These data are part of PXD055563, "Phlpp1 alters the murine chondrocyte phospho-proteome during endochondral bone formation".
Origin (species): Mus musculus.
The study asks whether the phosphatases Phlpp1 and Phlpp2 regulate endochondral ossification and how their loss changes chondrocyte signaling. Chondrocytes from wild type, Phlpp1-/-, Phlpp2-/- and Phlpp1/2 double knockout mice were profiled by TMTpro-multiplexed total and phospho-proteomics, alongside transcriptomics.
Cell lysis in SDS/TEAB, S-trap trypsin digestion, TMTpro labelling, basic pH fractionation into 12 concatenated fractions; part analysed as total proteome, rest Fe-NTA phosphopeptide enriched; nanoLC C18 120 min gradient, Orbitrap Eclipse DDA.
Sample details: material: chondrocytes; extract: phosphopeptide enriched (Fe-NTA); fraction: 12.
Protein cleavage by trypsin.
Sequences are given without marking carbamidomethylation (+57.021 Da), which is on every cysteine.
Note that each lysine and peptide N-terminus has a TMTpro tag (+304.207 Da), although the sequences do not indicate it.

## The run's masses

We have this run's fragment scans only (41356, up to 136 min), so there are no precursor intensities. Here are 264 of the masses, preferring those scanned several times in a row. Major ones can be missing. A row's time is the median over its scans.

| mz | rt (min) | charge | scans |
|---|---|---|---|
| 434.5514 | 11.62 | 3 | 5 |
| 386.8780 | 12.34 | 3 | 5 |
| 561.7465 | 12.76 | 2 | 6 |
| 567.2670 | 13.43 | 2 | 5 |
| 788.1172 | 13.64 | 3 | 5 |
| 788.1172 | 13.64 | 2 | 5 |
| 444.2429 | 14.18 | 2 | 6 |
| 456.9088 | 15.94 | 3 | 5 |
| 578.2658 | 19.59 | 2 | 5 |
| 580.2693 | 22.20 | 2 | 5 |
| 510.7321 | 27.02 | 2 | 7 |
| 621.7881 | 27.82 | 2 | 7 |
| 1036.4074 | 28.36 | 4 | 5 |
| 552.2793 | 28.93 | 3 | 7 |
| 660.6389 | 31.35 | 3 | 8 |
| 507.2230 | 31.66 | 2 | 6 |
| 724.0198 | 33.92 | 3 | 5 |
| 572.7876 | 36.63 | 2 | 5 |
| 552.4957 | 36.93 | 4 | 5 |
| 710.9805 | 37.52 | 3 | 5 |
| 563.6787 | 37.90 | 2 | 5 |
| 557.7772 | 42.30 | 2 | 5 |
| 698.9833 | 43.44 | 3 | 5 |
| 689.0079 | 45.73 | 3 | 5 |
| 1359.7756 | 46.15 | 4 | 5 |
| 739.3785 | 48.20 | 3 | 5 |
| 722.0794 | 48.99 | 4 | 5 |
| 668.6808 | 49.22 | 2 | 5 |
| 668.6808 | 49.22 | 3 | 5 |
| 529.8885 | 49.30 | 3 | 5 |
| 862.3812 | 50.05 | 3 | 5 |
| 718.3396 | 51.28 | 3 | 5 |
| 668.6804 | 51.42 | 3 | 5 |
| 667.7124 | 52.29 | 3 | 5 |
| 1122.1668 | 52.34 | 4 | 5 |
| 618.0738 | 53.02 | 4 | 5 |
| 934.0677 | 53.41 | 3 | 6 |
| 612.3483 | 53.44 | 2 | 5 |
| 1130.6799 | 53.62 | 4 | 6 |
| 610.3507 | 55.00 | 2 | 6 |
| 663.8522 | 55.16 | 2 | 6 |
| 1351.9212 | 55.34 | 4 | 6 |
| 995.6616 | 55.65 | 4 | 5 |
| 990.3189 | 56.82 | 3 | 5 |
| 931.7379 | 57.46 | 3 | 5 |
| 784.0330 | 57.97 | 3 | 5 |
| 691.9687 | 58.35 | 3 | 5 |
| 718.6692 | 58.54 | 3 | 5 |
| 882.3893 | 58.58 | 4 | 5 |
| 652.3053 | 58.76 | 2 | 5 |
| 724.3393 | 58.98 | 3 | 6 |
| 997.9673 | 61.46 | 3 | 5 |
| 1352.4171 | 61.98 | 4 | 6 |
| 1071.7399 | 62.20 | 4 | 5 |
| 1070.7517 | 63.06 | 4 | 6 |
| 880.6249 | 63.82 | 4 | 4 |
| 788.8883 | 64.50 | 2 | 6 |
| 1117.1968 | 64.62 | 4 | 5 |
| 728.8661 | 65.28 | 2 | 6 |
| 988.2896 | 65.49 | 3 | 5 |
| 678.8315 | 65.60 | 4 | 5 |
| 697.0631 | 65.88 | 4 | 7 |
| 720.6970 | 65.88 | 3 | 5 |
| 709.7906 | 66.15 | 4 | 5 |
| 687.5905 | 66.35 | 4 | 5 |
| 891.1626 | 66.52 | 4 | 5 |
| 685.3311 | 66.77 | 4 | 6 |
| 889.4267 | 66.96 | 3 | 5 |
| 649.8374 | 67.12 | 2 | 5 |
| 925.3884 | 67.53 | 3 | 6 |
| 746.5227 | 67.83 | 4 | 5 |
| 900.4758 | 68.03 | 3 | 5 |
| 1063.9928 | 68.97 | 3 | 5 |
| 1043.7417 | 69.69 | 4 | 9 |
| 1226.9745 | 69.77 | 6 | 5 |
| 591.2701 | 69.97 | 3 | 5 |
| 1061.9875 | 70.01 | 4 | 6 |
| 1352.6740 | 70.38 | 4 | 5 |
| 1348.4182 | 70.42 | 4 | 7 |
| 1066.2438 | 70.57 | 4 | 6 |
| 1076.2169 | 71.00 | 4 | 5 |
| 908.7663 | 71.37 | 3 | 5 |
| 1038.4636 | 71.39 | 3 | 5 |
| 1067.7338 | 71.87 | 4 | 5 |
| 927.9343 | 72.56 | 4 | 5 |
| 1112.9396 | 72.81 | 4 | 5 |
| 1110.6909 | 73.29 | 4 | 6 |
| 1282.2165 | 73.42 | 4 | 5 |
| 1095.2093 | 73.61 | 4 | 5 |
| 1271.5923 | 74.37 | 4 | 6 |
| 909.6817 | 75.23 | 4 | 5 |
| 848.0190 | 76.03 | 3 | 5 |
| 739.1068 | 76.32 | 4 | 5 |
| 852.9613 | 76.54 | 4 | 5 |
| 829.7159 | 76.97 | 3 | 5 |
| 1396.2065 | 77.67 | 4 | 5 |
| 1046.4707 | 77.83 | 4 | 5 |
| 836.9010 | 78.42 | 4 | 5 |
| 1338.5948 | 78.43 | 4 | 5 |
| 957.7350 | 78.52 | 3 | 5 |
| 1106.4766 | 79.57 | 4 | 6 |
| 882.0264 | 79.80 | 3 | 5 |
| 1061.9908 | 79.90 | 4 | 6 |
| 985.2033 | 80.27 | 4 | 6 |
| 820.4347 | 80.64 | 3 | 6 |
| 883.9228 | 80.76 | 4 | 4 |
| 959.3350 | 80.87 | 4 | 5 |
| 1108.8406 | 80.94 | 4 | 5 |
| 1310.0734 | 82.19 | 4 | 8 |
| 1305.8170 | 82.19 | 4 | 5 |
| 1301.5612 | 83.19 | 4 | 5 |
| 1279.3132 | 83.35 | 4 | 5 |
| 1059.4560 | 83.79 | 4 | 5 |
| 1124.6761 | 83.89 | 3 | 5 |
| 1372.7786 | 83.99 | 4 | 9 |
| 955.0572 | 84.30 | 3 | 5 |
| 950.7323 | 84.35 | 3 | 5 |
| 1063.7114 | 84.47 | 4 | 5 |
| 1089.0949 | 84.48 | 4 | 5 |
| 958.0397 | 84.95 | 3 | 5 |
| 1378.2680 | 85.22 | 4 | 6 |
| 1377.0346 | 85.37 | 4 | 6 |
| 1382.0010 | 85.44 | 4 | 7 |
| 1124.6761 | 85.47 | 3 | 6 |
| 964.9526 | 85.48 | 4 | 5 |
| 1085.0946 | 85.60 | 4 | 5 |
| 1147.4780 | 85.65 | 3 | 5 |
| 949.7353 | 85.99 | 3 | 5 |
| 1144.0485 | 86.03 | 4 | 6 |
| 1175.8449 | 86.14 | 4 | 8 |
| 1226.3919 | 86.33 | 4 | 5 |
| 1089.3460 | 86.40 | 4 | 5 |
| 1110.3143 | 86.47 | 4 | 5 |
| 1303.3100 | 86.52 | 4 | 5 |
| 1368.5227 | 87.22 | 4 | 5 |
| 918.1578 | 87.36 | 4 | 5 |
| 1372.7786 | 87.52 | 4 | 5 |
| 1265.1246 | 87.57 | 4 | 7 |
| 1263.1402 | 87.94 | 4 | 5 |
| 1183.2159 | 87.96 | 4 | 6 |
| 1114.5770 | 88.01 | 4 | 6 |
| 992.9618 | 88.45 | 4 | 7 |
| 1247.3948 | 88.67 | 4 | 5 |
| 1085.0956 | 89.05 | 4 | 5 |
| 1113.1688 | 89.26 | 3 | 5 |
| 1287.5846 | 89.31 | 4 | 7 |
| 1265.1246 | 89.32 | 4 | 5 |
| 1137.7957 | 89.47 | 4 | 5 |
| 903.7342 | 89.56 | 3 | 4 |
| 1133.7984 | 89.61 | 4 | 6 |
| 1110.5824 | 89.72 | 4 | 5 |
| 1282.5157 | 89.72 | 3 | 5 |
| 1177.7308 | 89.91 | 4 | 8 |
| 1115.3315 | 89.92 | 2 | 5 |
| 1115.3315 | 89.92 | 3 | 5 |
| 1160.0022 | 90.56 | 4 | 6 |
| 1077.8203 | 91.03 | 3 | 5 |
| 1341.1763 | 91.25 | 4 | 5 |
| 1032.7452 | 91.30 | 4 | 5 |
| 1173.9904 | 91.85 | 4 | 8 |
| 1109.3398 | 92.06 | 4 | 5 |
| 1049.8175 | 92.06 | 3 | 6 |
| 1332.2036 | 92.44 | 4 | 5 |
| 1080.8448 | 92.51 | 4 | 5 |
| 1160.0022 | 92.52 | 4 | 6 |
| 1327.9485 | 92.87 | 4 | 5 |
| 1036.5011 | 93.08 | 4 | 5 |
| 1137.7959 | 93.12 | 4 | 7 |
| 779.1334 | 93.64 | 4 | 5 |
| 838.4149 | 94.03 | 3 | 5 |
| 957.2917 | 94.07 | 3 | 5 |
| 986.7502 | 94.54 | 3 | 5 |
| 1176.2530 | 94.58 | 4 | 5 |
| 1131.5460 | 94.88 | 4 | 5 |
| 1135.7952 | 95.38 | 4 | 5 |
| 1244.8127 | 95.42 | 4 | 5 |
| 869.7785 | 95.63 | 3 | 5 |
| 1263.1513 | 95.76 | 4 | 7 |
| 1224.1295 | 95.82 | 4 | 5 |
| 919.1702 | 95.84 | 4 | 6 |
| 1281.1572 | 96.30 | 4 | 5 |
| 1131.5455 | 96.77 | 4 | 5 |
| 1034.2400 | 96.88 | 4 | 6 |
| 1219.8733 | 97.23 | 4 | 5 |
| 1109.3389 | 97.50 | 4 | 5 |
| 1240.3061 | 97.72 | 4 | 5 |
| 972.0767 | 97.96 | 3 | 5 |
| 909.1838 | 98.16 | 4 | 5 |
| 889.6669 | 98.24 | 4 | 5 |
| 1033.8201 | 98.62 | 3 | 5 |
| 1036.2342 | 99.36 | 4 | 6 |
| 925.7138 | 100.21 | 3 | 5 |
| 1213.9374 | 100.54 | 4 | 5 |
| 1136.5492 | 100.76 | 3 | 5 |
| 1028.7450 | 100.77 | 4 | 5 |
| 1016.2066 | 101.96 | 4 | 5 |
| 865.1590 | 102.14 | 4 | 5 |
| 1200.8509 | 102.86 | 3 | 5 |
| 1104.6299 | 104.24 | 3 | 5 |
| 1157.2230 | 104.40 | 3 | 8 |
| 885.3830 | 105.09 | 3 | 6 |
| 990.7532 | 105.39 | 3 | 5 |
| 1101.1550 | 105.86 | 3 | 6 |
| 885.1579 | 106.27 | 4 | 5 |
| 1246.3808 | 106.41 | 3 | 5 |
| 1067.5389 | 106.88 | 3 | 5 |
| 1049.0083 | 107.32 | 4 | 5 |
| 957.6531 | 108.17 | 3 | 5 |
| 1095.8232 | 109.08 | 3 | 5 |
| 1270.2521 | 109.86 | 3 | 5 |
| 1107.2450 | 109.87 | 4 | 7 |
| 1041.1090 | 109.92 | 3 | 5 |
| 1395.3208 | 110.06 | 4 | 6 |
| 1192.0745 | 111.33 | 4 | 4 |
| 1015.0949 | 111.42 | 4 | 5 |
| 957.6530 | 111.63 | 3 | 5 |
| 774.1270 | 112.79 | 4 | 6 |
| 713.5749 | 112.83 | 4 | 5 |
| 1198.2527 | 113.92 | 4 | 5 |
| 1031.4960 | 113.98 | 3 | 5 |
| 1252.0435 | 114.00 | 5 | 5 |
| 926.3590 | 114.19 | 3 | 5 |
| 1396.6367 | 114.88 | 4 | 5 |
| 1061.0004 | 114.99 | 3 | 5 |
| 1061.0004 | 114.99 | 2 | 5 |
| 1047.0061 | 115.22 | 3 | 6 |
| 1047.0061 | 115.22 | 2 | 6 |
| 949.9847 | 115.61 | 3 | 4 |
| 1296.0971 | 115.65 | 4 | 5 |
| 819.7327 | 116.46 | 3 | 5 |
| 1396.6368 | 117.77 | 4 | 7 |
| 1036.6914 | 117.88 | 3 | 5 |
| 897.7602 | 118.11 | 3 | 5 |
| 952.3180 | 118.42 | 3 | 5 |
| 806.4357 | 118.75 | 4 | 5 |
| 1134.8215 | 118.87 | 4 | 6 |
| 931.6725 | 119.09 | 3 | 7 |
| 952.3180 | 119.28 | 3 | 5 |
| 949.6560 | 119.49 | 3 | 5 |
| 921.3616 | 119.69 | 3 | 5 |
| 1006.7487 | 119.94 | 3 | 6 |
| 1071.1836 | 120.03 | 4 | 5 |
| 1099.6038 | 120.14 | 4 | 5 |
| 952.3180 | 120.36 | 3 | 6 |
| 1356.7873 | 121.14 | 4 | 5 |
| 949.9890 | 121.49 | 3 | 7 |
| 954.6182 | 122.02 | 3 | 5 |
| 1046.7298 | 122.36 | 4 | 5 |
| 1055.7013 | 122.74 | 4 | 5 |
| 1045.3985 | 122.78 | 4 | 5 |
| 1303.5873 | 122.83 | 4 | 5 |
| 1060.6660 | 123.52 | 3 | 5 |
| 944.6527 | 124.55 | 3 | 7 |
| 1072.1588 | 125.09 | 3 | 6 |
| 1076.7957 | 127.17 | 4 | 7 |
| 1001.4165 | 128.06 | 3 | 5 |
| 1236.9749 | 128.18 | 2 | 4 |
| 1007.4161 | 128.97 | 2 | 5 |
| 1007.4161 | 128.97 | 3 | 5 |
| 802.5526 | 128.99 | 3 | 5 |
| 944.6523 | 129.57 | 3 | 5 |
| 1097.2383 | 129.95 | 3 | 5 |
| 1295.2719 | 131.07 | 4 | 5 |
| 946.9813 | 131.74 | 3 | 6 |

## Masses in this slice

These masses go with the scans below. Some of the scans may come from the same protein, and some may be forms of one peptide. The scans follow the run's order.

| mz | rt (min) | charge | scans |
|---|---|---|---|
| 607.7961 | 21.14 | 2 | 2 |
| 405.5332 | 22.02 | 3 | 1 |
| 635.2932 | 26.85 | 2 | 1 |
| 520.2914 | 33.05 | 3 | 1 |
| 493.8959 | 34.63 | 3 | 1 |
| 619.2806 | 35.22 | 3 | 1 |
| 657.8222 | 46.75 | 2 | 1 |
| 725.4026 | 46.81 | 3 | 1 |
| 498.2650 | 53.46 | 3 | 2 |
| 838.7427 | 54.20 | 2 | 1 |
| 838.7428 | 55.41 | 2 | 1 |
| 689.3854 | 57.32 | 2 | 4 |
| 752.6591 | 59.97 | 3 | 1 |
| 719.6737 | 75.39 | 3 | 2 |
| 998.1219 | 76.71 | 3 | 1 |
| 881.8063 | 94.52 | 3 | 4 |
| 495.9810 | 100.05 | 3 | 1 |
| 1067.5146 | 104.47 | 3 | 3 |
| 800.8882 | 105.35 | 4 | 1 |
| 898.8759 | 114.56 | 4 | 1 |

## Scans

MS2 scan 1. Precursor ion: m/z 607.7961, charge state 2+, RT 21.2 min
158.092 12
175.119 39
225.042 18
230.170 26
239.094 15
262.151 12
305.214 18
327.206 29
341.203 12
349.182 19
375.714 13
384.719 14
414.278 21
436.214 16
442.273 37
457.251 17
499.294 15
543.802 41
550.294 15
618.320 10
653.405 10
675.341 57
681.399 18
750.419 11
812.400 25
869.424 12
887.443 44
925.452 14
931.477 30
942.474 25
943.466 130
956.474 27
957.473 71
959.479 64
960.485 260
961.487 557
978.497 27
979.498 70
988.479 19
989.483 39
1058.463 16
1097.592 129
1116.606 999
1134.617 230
Peptide call: HGS[Phospho]LSSSR
Chance of being right: 0.90
Also possible: none found
From: Ras association (RalGDS/AF-6) and pleckstrin homology domains 1 (Raph1, F2Z3U3)
Fragment ions: 175.119 -> y1 +R, 262.151 -> y2 +S, 349.182 -> y3 +S, 436.214 -> y4 +S, 442.273 -> b1 +H, 499.294 -> b2 +G, 158.092 -> y1-NH3, 618.320 -> y6-H3PO4, 675.341 -> y7-H3PO4, 681.399 -> b4-H3PO4, 341.203 -> b4-H3PO4++, 384.719 -> b5-H3PO4++, 414.278 -> a1, 305.214 -> tag ion

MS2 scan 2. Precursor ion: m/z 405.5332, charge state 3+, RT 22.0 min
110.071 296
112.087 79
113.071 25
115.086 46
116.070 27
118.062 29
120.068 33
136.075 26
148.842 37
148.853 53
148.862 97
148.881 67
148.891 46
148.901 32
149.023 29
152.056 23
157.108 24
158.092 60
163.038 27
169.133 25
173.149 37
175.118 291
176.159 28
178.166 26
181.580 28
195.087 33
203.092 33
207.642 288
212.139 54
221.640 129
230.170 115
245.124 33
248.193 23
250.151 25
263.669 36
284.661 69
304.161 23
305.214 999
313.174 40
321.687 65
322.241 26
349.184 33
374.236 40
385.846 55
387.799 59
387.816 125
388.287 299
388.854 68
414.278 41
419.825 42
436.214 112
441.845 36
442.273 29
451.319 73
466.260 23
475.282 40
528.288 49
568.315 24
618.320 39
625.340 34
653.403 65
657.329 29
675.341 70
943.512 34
Same neutral mass as scan 1, at another charge. Recurring here: that scan's b1, y1, y3 and y4.
Peptide call: HGS[Phospho]LSSSR
Chance of being right: 0.99
Also possible: none found
From: Ras association (RalGDS/AF-6) and pleckstrin homology domains 1 (Raph1, F2Z3U3)
Fragment ions: 175.118 -> y1 +R, 349.184 -> y3 +SS, 436.214 -> y4 +S, 442.273 -> b1 +H, 221.640 -> b1++, 250.151 -> b2++ +G, 157.108 -> y1-H2O, 158.092 -> y1-NH3, 245.124 -> y2-NH3, 618.320 -> y6-H3PO4, 675.341 -> y7-H3PO4, 568.315 -> b3-H3PO4, 284.661 -> b3-H3PO4++, 414.278 -> a1, 110.071 -> imm(H), 112.087 -> imm(R-NH3), 305.214 -> tag ion

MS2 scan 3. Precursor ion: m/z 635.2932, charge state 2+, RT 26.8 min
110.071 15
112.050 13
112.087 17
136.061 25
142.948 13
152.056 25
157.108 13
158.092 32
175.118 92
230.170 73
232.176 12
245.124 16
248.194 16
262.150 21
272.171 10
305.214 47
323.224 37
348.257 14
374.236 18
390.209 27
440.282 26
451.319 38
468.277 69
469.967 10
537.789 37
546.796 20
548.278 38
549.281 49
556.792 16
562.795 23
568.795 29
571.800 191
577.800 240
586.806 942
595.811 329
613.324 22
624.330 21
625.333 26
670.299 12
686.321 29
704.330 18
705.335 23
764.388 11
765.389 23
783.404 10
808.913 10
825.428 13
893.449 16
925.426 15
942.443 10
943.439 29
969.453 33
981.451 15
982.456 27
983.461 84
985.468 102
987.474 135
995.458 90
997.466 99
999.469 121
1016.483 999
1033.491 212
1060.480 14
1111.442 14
Peptide call: YSS[Phospho]GTQSR
Chance of being right: 0.55
Also possible: YS[Phospho]SGTQSR - 0.35
From: Adhesion G protein-coupled receptor L2 (Adgrl2, Q8JZZ7)
Fragment ions for the leading candidate: 175.118 -> y1 +R, 262.150 -> y2 +S, 390.209 -> y3 +Q, 548.278 -> y5 +GT, 468.277 -> b1 +Y, 157.108 -> y1-H2O, 158.092 -> y1-NH3, 245.124 -> y2-NH3, 704.330 -> y7-H3PO4, 624.330 -> b3-H3PO4, 440.282 -> a1, 112.087 -> imm(R-NH3), 305.214 -> tag ion

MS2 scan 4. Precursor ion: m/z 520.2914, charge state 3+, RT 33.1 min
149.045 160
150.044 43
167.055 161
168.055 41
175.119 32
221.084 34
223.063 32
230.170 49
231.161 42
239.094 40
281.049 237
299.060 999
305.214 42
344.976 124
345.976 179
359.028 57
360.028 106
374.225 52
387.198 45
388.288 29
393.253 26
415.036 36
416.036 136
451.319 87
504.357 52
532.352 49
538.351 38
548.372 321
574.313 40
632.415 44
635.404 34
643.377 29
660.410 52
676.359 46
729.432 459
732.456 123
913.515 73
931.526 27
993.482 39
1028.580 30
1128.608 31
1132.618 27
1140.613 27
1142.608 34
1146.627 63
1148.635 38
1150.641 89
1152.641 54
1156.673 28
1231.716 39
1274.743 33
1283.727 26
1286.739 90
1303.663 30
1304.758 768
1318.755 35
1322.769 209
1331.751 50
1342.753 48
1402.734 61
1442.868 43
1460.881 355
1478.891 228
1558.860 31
Peptide call: RAQS[Phospho]PSPK
Chance of being right: 0.99
Also possible: none found
From: MKIAA3013 protein (Scaf11, Q6ZPE9)
Fragment ions: 451.319 -> y1 +K, 548.372 -> y2 +P, 635.404 -> y3 +S, 732.456 -> y4 +P, 231.161 -> b1++ +R, 532.352 -> b2 +A, 660.410 -> b3 +Q, 643.377 -> b3-NH3, 729.432 -> b4-H3PO4, 913.515 -> b6-H3PO4, 993.482 -> b6-H2O, 504.357 -> a2, 632.415 -> a3, 1558.860 -> precursor, 305.214 -> tag ion

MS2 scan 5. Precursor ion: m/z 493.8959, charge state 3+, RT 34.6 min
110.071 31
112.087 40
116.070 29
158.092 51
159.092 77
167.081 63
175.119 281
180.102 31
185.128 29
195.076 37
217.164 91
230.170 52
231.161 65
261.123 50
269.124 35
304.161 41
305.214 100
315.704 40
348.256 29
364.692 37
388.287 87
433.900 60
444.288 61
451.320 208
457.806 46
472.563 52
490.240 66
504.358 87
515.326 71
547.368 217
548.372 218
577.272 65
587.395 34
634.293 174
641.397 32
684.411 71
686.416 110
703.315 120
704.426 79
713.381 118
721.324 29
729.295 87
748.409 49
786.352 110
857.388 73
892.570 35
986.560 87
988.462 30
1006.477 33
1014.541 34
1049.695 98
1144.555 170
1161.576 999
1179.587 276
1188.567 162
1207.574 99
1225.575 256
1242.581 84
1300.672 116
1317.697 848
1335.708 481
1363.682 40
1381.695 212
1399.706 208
Peptide call: RAM[Oxidation]S[Phospho]GSWER
Chance of being right: 0.99
Also possible: none found
From: Reticulophagy regulator 3 (Retreg3, Q9CQV4)
Fragment ions: 175.119 -> y1 +R, 304.161 -> y2 +E, 490.240 -> y3 +W, 577.272 -> y4 +S, 634.293 -> y5 +G, 231.161 -> b1++ +R, 158.092 -> y1-NH3, 703.315 -> y6-H3PO4, 515.326 -> b2-NH3, 748.409 -> b4-H3PO4, 1207.574 -> b8-H3PO4, 504.358 -> a2, 472.563 -> precursor-CH4SO+++, 112.087 -> imm(R-NH3), 159.092 -> imm(W), 305.214 -> tag ion

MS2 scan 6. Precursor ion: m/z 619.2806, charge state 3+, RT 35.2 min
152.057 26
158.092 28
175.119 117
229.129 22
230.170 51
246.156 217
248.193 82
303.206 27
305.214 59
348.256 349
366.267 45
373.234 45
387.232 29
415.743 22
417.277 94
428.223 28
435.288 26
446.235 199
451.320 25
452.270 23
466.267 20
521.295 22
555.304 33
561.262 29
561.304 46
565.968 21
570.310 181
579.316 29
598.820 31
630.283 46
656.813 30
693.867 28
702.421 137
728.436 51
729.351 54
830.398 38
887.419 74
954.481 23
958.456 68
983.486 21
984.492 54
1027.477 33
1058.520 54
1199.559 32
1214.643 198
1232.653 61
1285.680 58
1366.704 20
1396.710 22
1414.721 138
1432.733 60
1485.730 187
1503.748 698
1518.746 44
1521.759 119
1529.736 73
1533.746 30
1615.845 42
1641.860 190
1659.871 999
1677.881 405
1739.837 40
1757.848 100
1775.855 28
Peptide call: RTAS[Phospho]AGTVS[Phospho]DAEAR
Chance of being right: 0.80
Also possible: RT[Phospho]ASAGTVS[Phospho]DAEAR - 0.15
From: Ras association (RalGDS/AF-6) and pleckstrin homology domains 1 (Raph1, F2Z3U3)
Fragment ions for the leading candidate: 175.119 -> y1 +R, 246.156 -> y2 +A, 446.235 -> y4 +AE, 561.262 -> y5 +D, 158.092 -> y1-NH3, 229.129 -> y2-NH3, 428.223 -> y4-H2O, 630.283 -> y6-H3PO4, 729.351 -> y7-H3PO4, 830.398 -> y8-H3PO4, 887.419 -> y9-H3PO4, 958.456 -> y10-H3PO4, 702.421 -> b4-H3PO4, 387.232 -> b5-H3PO4++, 415.743 -> b6-H3PO4++, 466.267 -> b7-H3PO4++, 656.813 -> b10-H3PO4++, 305.214 -> tag ion

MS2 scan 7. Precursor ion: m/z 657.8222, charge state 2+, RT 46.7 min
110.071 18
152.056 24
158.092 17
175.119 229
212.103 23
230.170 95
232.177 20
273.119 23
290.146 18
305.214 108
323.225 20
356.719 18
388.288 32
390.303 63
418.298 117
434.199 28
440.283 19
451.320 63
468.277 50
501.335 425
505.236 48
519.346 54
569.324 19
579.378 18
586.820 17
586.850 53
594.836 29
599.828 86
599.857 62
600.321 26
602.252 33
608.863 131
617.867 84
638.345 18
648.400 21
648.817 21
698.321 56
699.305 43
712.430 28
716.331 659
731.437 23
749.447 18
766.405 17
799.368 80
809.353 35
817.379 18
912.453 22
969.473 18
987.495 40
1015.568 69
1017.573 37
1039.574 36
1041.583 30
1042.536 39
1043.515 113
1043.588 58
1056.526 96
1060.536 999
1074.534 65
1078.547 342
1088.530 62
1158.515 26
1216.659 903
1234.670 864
Peptide call: LT[Phospho]PNAGSDR
Chance of being right: 0.99
Also possible: none found
From: E3 SUMO-protein ligase RanBP2 (Ranbp2, Q9ERU9)
Fragment ions: 175.119 -> y1 +R, 290.146 -> y2 +D, 434.199 -> y4 +GS, 505.236 -> y5 +A, 716.331 -> y7 +PN, 418.298 -> b1 +L, 158.092 -> y1-NH3, 273.119 -> y2-NH3, 602.252 -> y6-NH3, 698.321 -> y7-H2O, 699.305 -> y7-NH3, 799.368 -> y8-H3PO4, 501.335 -> b2-H3PO4, 712.430 -> b4-H3PO4, 390.303 -> a1, 648.817 -> precursor-H2O++, 305.214 -> tag ion

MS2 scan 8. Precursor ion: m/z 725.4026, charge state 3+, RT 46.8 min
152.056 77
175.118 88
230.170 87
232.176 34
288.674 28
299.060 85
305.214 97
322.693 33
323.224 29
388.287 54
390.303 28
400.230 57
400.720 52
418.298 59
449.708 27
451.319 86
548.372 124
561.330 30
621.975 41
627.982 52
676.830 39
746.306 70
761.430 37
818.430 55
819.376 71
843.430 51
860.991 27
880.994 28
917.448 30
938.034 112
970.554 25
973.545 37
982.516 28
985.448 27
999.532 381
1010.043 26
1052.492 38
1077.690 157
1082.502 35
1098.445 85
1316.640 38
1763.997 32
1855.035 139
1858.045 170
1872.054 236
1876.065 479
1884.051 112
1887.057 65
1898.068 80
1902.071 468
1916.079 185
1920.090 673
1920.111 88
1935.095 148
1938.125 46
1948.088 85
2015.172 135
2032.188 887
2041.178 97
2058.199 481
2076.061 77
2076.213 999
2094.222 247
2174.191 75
Peptide call: LKGTS[Phospho]PSSATRPQR
Chance of being right: 0.85
Also possible: none found
From: Nuclear pore complex protein Nup93 (Nup93, Q8BJ71)
Fragment ions: 175.118 -> y1 +R, 400.230 -> y3 +PQ, 999.532 -> y9, 418.298 -> b1 +L, 1077.690 -> b5-H3PO4, 390.303 -> a1, 2174.191 -> precursor, 305.214 -> tag ion

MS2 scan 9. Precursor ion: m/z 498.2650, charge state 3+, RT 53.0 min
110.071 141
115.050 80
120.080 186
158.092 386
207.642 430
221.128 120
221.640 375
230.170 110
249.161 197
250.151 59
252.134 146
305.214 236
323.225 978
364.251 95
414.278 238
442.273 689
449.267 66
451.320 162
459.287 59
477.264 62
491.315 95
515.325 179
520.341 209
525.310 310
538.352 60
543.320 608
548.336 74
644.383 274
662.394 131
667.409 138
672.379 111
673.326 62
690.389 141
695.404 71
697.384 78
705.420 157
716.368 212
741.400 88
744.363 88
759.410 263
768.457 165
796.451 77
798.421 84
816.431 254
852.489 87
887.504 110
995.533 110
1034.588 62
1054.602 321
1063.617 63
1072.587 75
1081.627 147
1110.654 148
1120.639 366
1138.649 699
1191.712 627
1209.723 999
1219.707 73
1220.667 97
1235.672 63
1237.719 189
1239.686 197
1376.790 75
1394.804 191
Peptide call: HTFGGGT[Phospho]K
Chance of being right: 0.95
Also possible: none found
From: Anti-CEA 79 single chain Fv (Q921A6)
Fragment ions: 451.320 -> y1 +K, 442.273 -> b1 +H, 221.640 -> b1++, 543.320 -> b2 +T, 690.389 -> b3 +F, 705.420 -> y5-H3PO4, 852.489 -> y6-H3PO4, 525.310 -> b2-H2O, 672.379 -> b3-H2O, 414.278 -> a1, 515.325 -> a2, 662.394 -> a3, 110.071 -> imm(H), 120.080 -> imm(F), 305.214 -> tag ion

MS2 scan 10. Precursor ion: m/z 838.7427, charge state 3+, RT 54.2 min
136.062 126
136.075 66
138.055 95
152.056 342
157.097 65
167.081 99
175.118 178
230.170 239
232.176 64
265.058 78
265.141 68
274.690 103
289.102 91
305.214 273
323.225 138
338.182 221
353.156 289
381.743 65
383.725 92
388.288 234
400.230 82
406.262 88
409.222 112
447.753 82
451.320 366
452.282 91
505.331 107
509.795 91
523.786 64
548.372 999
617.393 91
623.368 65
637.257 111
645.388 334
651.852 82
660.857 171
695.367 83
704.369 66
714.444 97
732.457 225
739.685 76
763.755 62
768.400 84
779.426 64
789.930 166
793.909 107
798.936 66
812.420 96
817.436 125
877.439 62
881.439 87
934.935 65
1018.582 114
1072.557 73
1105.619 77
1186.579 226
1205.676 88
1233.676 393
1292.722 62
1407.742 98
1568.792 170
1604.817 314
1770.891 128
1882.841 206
Peptide call: RETVVESQSSQS[Phospho]PS[Phospho]PK
Chance of being right: 0.99
Also possible: none found
From: MKIAA3013 protein (Scaf11, Q6ZPE9)
Fragment ions: 451.320 -> y1 +K, 548.372 -> y2 +P, 274.690 -> y2++, 812.420 -> y4 +PS[Phospho], 1018.582 -> b6, 509.795 -> b6++, 1105.619 -> b7 +S, 1233.676 -> b8 +Q, 660.857 -> b9++ +S, 1407.742 -> b10 +S, 704.369 -> b10++, 768.400 -> b11++ +Q, 617.393 -> y3-H3PO4, 714.444 -> y4-H3PO4, 881.439 -> y5-H3PO4, 651.852 -> b9-H2O++, 695.367 -> b10-H2O++, 1604.817 -> b12-H3PO4, 934.935 -> b14-H3PO4++, 1205.676 -> a8, 305.214 -> tag ion

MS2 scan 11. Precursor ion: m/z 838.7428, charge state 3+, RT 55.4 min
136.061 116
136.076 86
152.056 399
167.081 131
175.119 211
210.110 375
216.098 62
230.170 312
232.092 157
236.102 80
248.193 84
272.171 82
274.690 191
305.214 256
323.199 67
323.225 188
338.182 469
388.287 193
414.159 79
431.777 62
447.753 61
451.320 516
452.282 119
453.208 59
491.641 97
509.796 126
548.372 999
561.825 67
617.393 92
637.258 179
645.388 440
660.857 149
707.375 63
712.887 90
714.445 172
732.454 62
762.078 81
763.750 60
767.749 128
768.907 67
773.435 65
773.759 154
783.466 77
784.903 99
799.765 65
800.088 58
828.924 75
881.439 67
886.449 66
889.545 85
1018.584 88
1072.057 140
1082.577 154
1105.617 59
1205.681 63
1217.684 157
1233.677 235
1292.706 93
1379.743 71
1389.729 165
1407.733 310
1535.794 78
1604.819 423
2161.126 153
Same precursor as scan 10. The peaks in common include that scan's b6++, b7, b8, b9++, b10, y1, y2 and y2++.
Peptide call: RETVVESQSSQS[Phospho]PS[Phospho]PK
Chance of being right: 0.99
Also possible: none found
From: MKIAA3013 protein (Scaf11, Q6ZPE9)
Fragment ions: 451.320 -> y1 +K, 548.372 -> y2 +P, 274.690 -> y2++, 889.545 -> b5, 1018.584 -> b6 +E, 509.796 -> b6++, 1105.617 -> b7 +S, 1233.677 -> b8 +Q, 660.857 -> b9++ +S, 1407.733 -> b10 +S, 1535.794 -> b11 +Q, 617.393 -> y3-H3PO4, 714.445 -> y4-H3PO4, 881.439 -> y5-H3PO4, 1389.729 -> b10-H2O, 1604.819 -> b12-H3PO4, 1205.681 -> a8, 1379.743 -> a10, 305.214 -> tag ion

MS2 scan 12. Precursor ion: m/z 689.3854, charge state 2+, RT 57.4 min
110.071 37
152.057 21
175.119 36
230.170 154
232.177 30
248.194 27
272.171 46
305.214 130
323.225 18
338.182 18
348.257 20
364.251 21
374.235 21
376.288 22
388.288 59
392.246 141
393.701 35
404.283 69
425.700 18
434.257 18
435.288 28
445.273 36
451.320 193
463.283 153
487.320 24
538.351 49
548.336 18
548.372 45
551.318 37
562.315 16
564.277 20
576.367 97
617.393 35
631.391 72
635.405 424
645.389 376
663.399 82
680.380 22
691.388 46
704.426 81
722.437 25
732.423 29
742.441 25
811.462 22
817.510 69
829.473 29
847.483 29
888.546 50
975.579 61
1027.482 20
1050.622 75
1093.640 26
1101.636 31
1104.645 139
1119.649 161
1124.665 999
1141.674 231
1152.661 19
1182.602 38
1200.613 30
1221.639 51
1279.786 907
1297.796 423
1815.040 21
Peptide call: SALS[Phospho]PSK
Chance of being right: 0.99
Also possible: none found
From: E3 SUMO-protein ligase RanBP2 (Ranbp2, Q9ERU9)
Fragment ions: 451.320 -> y1 +K, 538.351 -> y2 +S, 635.405 -> y3 +P, 392.246 -> b1 +S, 463.283 -> b2 +A, 576.367 -> b3 +L, 617.393 -> y3-H2O, 704.426 -> y4-H3PO4, 817.510 -> y5-H3PO4, 888.546 -> y6-H3PO4, 445.273 -> b2-H2O, 645.389 -> b4-H3PO4, 742.441 -> b5-H3PO4, 829.473 -> b6-H3PO4, 364.251 -> a1, 435.288 -> a2, 548.372 -> a3, 680.380 -> precursor-H2O++, 305.214 -> tag ion

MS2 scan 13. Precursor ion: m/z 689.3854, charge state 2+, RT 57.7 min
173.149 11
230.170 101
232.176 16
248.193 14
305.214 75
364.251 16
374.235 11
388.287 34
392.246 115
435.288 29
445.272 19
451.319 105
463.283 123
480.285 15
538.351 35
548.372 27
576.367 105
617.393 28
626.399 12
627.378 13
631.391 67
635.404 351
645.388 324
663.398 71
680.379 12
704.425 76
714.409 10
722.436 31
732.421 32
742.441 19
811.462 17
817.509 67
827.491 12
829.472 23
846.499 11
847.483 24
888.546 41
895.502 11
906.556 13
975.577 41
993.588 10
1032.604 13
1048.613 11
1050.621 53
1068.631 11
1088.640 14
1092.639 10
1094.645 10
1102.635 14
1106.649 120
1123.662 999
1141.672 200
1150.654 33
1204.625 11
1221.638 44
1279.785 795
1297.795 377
Same precursor as scan 12 and at about the same time. Shared peaks include scan 12's b1, b2, b3, y1, y2 and y3.
Peptide call: SALS[Phospho]PSK
Chance of being right: 0.99
Also possible: none found
From: E3 SUMO-protein ligase RanBP2 (Ranbp2, Q9ERU9)
Fragment ions: 451.319 -> y1 +K, 538.351 -> y2 +S, 635.404 -> y3 +P, 392.246 -> b1 +S, 463.283 -> b2 +A, 576.367 -> b3 +L, 617.393 -> y3-H2O, 704.425 -> y4-H3PO4, 817.509 -> y5-H3PO4, 888.546 -> y6-H3PO4, 445.272 -> b2-H2O, 645.388 -> b4-H3PO4, 742.441 -> b5-H3PO4, 829.472 -> b6-H3PO4, 364.251 -> a1, 435.288 -> a2, 548.372 -> a3, 680.379 -> precursor-H2O++, 305.214 -> tag ion

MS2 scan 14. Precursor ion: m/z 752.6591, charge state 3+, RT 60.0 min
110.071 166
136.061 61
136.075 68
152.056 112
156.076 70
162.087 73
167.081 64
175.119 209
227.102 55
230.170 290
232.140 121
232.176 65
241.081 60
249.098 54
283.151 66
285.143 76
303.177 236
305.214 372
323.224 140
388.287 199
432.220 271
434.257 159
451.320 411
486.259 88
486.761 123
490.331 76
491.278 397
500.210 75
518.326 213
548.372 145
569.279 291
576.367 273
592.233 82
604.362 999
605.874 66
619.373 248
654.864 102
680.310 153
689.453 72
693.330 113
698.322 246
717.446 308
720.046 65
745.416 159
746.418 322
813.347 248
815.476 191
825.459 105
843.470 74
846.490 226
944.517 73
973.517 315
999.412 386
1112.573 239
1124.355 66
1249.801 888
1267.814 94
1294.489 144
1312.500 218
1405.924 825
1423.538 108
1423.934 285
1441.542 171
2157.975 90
Peptide call: EGLLEES[Phospho]DGEDEHEAGR
Chance of being right: 0.99
Also possible: none found
From: Ribosome biogenesis protein NOP53 (Nop53, Q8BK35)
Fragment ions: 175.119 -> y1 +R, 232.140 -> y2 +G, 303.177 -> y3 +A, 432.220 -> y4 +E, 569.279 -> y5 +H, 285.143 -> y5++, 698.322 -> y6 +E, 813.347 -> y7 +D, 999.412 -> y9 +GE, 500.210 -> y9++, 434.257 -> b1 +E, 491.278 -> b2 +G, 604.362 -> b3 +L, 717.446 -> b4 +L, 846.490 -> b5 +E, 680.310 -> y6-H2O, 592.233 -> y11-H3PO4++, 1312.500 -> y12-H3PO4, 1441.542 -> y13-H3PO4, 576.367 -> a3, 689.453 -> a4, 110.071 -> imm(H), 305.214 -> tag ion

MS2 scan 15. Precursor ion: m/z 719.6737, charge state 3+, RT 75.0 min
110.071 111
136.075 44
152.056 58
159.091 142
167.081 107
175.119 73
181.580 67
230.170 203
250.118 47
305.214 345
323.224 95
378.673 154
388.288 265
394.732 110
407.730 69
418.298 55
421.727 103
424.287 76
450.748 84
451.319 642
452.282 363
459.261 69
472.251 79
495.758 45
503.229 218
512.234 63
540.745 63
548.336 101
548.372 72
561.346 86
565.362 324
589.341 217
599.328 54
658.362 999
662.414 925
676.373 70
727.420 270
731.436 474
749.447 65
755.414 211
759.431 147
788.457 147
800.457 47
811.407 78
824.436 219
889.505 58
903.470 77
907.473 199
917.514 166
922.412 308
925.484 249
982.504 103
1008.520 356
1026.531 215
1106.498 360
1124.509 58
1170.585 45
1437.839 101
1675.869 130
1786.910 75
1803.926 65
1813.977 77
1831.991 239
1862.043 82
Peptide call: FHS[Phospho]PSTTWS[Phospho]PNK
Chance of being right: 0.90
Also possible: FHSPS[Phospho]TTWS[Phospho]PNK - 0.05
From: MKIAA3013 protein (Scaf11, Q6ZPE9)
Fragment ions for the leading candidate: 451.319 -> y1 +K, 565.362 -> y2 +N, 662.414 -> y3 +P, 452.282 -> b1 +F, 589.341 -> b2 +H, 378.673 -> b3++ +S[Phospho], 548.336 -> y2-NH3, 731.436 -> y4-H3PO4, 811.407 -> y4-H2O, 917.514 -> y5-H3PO4, 459.261 -> y5-H3PO4++, 658.362 -> b3-H3PO4, 755.414 -> b4-H3PO4, 922.412 -> b5-H2O, 421.727 -> b5-H3PO4++, 472.251 -> b6-H3PO4++, 512.234 -> b6-H2O++, 1124.509 -> b7-H2O, 424.287 -> a1, 561.346 -> a2, 110.071 -> imm(H), 159.091 -> imm(W), 305.214 -> tag ion

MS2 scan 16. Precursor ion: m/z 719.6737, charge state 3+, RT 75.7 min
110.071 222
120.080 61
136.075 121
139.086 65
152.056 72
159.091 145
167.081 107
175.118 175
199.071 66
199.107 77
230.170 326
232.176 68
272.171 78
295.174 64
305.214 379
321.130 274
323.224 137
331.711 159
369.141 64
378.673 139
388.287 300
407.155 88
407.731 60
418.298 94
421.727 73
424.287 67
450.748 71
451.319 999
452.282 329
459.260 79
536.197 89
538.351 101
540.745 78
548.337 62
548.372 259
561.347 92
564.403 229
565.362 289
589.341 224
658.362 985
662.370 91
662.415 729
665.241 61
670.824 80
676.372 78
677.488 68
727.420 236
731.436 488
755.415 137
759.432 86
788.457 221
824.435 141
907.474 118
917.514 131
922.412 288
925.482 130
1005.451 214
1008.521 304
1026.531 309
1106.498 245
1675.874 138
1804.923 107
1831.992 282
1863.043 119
Same precursor as scan 15. The peaks in common include that scan's b1, b2, b3++, y1, y2 and y3.
Peptide call: FHS[Phospho]PSTTWS[Phospho]PNK
Chance of being right: 0.85
Also possible: FHSPS[Phospho]TTWS[Phospho]PNK - 0.10
From: MKIAA3013 protein (Scaf11, Q6ZPE9)
Fragment ions for the leading candidate: 451.319 -> y1 +K, 565.362 -> y2 +N, 662.415 -> y3 +P, 331.711 -> y3++, 452.282 -> b1 +F, 589.341 -> b2 +H, 295.174 -> b2++, 378.673 -> b3++ +S[Phospho], 548.337 -> y2-NH3, 731.436 -> y4-H3PO4, 917.514 -> y5-H3PO4, 459.260 -> y5-H3PO4++, 658.362 -> b3-H3PO4, 755.415 -> b4-H3PO4, 922.412 -> b5-H2O, 421.727 -> b5-H3PO4++, 424.287 -> a1, 561.347 -> a2, 110.071 -> imm(H), 120.080 -> imm(F), 159.091 -> imm(W), 305.214 -> tag ion

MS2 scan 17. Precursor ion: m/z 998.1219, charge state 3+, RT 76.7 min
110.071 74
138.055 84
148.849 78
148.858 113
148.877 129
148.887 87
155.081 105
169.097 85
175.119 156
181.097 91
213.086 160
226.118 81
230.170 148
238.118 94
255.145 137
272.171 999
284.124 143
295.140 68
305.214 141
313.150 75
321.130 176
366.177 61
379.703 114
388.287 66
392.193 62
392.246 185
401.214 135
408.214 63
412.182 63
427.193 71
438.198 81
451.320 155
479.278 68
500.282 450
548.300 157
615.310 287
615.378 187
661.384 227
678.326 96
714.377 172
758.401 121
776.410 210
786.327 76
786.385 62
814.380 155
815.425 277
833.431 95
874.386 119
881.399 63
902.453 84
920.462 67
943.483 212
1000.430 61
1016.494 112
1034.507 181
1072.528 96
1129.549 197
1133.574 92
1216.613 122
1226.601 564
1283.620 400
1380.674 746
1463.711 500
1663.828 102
Peptide call: SSS[Phospho]IDGSNVTVT[Phospho]PGPGEQTVDVEPR
Chance of being right: 0.85
Also possible: SSS[Phospho]IDGSNVT[Phospho]VTPGPGEQTVDVEPR - 0.10
From: Transcriptional-regulating factor 1 (Trerf1, Q8BXJ2)
Fragment ions for the leading candidate: 175.119 -> y1 +R, 272.171 -> y2 +P, 401.214 -> y3 +E, 500.282 -> y4 +V, 615.310 -> y5 +D, 714.377 -> y6 +V, 815.425 -> y7 +T, 408.214 -> y7++, 943.483 -> y8 +Q, 1072.528 -> y9 +E, 1129.549 -> y10 +G, 1226.601 -> y11 +P, 1283.620 -> y12 +G, 1380.674 -> y13 +P, 881.399 -> y16++ +TVT[Phospho], 392.246 -> b1 +S, 479.278 -> b2 +S, 874.386 -> b5 +S[Phospho]ID, 255.145 -> y2-NH3, 1463.711 -> y14-H3PO4, 1663.828 -> y16-H3PO4, 548.300 -> b3-H3PO4, 661.384 -> b4-H3PO4, 776.410 -> b5-H3PO4, 833.431 -> b6-H3PO4, 920.462 -> b7-H3PO4, 1000.430 -> b7-H2O, 1034.507 -> b8-H3PO4, 1133.574 -> b9-H3PO4, 155.081 -> PG internal, 284.124 -> PGE internal, 412.182 -> PGEQ internal, 438.198 -> PGPGE internal, 305.214 -> tag ion

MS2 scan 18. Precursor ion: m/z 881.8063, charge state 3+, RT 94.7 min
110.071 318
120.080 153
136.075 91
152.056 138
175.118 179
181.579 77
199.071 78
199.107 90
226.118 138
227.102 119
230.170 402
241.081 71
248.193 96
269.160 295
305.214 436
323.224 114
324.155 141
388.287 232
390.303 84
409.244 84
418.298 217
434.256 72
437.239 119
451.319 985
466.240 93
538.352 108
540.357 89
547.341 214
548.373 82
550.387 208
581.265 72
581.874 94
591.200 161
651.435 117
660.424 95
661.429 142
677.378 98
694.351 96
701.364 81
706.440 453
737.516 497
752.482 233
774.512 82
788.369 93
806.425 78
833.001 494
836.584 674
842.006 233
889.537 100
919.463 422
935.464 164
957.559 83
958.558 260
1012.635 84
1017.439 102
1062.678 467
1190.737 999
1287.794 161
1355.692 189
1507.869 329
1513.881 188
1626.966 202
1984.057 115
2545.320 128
Peptide call: KVPEQPPELPQLDS[Phospho]QHL
Chance of being right: 0.99
Also possible: none found
From: Nucleobindin-1 (Nucb1, Q02819)
Fragment ions: 269.160 -> y2 +HL, 1017.439 -> y8, 737.516 -> b1 +K, 836.584 -> b2 +V, 1062.678 -> b4 +PE, 1190.737 -> b5 +Q, 1287.794 -> b6 +P, 1513.881 -> b8 +PE, 1626.966 -> b9 +L, 466.240 -> y4-H3PO4, 581.265 -> y5-H3PO4, 694.351 -> y6-H3PO4, 919.463 -> y8-H3PO4, 1355.692 -> y12-H3PO4, 324.155 -> PPE internal, 437.239 -> PPEL internal, 110.071 -> imm(H), 305.214 -> tag ion

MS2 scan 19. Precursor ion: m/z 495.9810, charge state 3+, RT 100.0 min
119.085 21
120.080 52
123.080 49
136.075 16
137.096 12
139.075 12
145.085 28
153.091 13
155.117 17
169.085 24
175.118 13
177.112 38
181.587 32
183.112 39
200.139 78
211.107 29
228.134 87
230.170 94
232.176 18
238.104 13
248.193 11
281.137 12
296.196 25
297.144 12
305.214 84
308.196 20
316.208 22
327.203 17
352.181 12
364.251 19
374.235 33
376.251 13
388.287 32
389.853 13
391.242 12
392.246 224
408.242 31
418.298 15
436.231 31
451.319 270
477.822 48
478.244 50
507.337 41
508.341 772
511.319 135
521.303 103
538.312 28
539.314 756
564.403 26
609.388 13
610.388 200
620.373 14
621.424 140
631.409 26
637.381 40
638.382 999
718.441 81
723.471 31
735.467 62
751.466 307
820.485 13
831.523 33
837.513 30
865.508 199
Peptide call: SFVLNLGK
Chance of being right: 0.99
Also possible: none found
From: Galectin-1 (Lgals1, P16045)
Fragment ions: 451.319 -> y1 +K, 508.341 -> y2 +G, 621.424 -> y3 +L, 735.467 -> y4 +N, 392.246 -> b1 +S, 539.314 -> b2 +F, 638.382 -> b3 +V, 751.466 -> b4 +L, 865.508 -> b5 +N, 718.441 -> y4-NH3, 831.523 -> y5-NH3, 521.303 -> b2-H2O, 620.373 -> b3-H2O, 364.251 -> a1, 511.319 -> a2, 610.388 -> a3, 723.471 -> a4, 837.513 -> a5, 200.139 -> LN-CO internal, 228.134 -> LN internal, 327.203 -> VLN internal, 120.080 -> imm(F), 305.214 -> tag ion

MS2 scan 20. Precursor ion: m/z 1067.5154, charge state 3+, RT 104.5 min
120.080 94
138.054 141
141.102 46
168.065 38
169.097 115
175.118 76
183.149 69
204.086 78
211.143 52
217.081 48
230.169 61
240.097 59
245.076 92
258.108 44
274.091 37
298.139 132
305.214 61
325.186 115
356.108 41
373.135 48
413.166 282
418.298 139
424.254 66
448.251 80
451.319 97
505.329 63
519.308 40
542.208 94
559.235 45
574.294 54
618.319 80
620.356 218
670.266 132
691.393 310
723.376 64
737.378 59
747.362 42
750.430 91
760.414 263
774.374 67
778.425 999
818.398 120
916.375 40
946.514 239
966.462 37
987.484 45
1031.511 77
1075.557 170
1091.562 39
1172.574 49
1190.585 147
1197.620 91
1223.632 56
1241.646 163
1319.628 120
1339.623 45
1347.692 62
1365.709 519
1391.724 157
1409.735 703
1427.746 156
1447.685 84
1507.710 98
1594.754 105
Peptide call: LSDASPAEDEQFVPAPLNVAETS[Phospho]SSVR
Chance of being right: 0.65
Also possible: LSDASPAEDEQFVPAPLNVAET[Phospho]SSSVR - 0.30
From: Kinectin (Ktn1, Q61595)
Fragment ions for the leading candidate: 175.118 -> y1 +R, 448.251 -> y4 +SSV, 916.375 -> y8, 1339.623 -> y12, 1507.710 -> y14 +PA, 418.298 -> b1 +L, 505.329 -> b2 +S, 620.356 -> b3 +D, 691.393 -> b4 +A, 778.425 -> b5 +S, 946.514 -> b7 +PA, 1075.557 -> b8 +E, 1190.585 -> b9 +D, 1319.628 -> b10 +E, 1447.685 -> b11 +Q, 1594.754 -> b12 +F, 618.319 -> y6-H3PO4, 747.362 -> y7-H3PO4, 818.398 -> y8-H3PO4, 1031.511 -> y10-H3PO4, 1241.646 -> y12-H3PO4, 1409.735 -> y14-H3PO4, 760.414 -> b5-H2O, 1172.574 -> b9-H2O, 750.430 -> a5, 141.102 -> PA-CO internal, 169.097 -> PA internal, 183.149 -> PL-CO internal, 211.143 -> PL internal, 217.081 -> ED-CO internal, 240.097 -> EQ-H2O internal, 245.076 -> ED internal, 258.108 -> EQ internal, 298.139 -> PAE internal, 325.186 -> PLN internal, 373.135 -> DEQ internal, 413.166 -> PAED internal, 424.254 -> PLNV internal, 542.208 -> PAEDE internal, 670.266 -> PAEDEQ internal, 120.080 -> imm(F), 305.214 -> tag ion

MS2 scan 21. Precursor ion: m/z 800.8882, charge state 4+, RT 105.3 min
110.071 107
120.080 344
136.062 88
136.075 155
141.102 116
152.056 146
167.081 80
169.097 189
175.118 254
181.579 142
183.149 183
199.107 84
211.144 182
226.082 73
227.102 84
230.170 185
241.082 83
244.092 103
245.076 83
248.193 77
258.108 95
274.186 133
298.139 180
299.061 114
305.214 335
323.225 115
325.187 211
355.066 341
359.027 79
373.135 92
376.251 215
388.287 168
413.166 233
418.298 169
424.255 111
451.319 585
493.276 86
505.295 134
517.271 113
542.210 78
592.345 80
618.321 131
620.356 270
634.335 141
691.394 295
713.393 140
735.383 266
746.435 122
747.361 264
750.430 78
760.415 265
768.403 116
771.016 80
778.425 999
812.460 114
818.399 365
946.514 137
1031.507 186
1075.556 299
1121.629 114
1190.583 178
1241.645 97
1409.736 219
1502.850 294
Peptide call: LSDASPAEDEQFVPAPLNVAETSSS[Phospho]VR
Chance of being right: 0.45
Also possible: LSDASPAEDEQFVPAPLNVAETS[Phospho]SSVR - 0.30; LSDASPAEDEQFVPAPLNVAETSS[Phospho]SVR - 0.20
From: Kinectin (Ktn1, Q61595)
Fragment ions for the leading candidate: 175.118 -> y1 +R, 274.186 -> y2 +V, 418.298 -> b1 +L, 620.356 -> b3 +SD, 691.394 -> b4 +A, 778.425 -> b5 +S, 946.514 -> b7 +PA, 1075.556 -> b8 +E, 1190.583 -> b9 +D, 517.271 -> y5-H3PO4, 618.321 -> y6-H3PO4, 747.361 -> y7-H3PO4, 818.399 -> y8-H3PO4, 1031.507 -> y10-H3PO4, 1241.645 -> y12-H3PO4, 1409.736 -> y14-H3PO4, 760.415 -> b5-H2O, 750.430 -> a5, 141.102 -> PA-CO internal, 169.097 -> PA internal, 183.149 -> PL-CO internal, 211.144 -> PL internal, 245.076 -> ED internal, 258.108 -> EQ internal, 298.139 -> PAE internal, 325.187 -> PLN internal, 373.135 -> DEQ internal, 413.166 -> PAED internal, 424.255 -> PLNV internal, 493.276 -> PAPLN internal, 542.210 -> PAEDE internal, 592.345 -> PAPLNV internal, 120.080 -> imm(F), 305.214 -> tag ion

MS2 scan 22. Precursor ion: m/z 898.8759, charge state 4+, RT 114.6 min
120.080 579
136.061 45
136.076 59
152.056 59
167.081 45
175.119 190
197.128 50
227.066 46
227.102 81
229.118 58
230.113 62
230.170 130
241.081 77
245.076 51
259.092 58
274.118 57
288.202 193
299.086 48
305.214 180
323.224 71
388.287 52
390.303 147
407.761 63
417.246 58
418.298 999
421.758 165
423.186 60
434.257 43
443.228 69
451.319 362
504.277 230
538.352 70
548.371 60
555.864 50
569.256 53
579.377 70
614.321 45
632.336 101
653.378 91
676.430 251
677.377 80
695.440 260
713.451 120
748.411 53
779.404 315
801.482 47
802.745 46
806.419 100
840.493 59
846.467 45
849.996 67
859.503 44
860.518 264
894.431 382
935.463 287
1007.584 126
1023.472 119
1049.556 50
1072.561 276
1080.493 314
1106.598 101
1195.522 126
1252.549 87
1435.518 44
Peptide call: LPPTFFCGVCS[Phospho]DTDEDNGN[Deamidated]GEDFQSELR picked at isotope +1
Chance of being right: 0.90
Also possible: none found
From: E3 SUMO-protein ligase RanBP2 (Ranbp2, Q9ERU9)
Fragment ions: 175.119 -> y1 +R, 288.202 -> y2 +L, 417.246 -> y3 +E, 504.277 -> y4 +S, 632.336 -> y5 +Q, 779.404 -> y6 +F, 894.431 -> y7 +D, 1023.472 -> y8 +E, 1080.493 -> y9 +G, 1195.522 -> y10 +N[Deamidated], 1252.549 -> y11 +G, 418.298 -> b1 +L, 713.451 -> b4 +PPT, 860.518 -> b5 +F, 1007.584 -> b6 +F, 614.321 -> y5-H2O, 695.440 -> b4-H2O, 390.303 -> a1, 227.066 -> DE-H2O internal, 245.076 -> DE internal, 443.228 -> PPTF internal, 120.080 -> imm(F), 305.214 -> tag ion

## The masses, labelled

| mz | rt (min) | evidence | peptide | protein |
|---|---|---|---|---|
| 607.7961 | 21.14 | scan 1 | HGS[Phospho]LSSSR | Raph1 |
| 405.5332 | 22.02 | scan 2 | HGS[Phospho]LSSSR | Raph1 |
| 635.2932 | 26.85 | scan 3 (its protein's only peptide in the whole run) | YSS[Phospho]GTQSR (site uncertain) | Adgrl2 (rests on one peptide) |
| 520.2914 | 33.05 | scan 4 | RAQS[Phospho]PSPK | Scaf11 |
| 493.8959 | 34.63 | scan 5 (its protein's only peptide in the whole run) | RAM[Oxidation]S[Phospho]GSWER | Retreg3 (rests on one peptide) |
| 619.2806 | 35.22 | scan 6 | RTAS[Phospho]AGTVS[Phospho]DAEAR (site uncertain) | Raph1 |
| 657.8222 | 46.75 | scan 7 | LT[Phospho]PNAGSDR | Ranbp2 |
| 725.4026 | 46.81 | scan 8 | LKGTS[Phospho]PSSATRPQR | Nup93 |
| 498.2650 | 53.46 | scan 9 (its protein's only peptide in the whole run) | HTFGGGT[Phospho]K | Anti-CEA 79 single chain Fv (Q921A6) (rests on one peptide) |
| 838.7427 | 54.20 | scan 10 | RETVVESQSSQS[Phospho]PS[Phospho]PK | Scaf11 |
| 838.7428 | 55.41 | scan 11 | RETVVESQSSQS[Phospho]PS[Phospho]PK | Scaf11 |
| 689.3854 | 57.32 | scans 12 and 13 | SALS[Phospho]PSK | Ranbp2 |
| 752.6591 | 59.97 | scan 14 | EGLLEES[Phospho]DGEDEHEAGR | Nop53 |
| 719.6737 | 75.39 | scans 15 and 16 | FHS[Phospho]PSTTWS[Phospho]PNK (site uncertain) | Scaf11 |
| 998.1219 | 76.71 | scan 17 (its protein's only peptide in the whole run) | SSS[Phospho]IDGSNVTVT[Phospho]PGPGEQTVDVEPR (site uncertain) | Trerf1 (rests on one peptide) |
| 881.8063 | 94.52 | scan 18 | KVPEQPPELPQLDS[Phospho]QHL | Nucb1 |
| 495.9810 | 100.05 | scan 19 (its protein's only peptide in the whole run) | SFVLNLGK | Lgals1 (rests on one peptide) |
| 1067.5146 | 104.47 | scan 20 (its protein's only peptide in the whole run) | LSDASPAEDEQFVPAPLNVAETS[Phospho]SSVR (site uncertain) | Ktn1 (rests on one peptide) |
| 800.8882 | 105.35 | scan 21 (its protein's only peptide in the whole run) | LSDASPAEDEQFVPAPLNVAETSSS[Phospho]VR (site uncertain) | Ktn1 (rests on one peptide) |
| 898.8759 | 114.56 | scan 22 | LPPTFFCGVCS[Phospho]DTDEDNGN[Deamidated]GEDFQSELR picked at isotope +1 | Ranbp2 |

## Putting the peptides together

- Scans 1, 2 and 6: 2 peptides of Ras association (RalGDS/AF-6) and pleckstrin homology domains 1 (Raph1, F2Z3U3). These scans cover residues 189-202 and 1196-1203 of its 1266 residues.
- Scans 4, 10, 11, 15 and 16: 3 peptides of MKIAA3013 protein (Scaf11, Q6ZPE9). These scans cover residues 846-857 and 865-888 of its 1461 residues.
- Scans 7, 12, 13 and 22: 3 peptides of E3 SUMO-protein ligase RanBP2 (Ranbp2, Q9ERU9). These scans cover residues 1248-1256, 2110-2116 and 2566-2593 of its 3053 residues.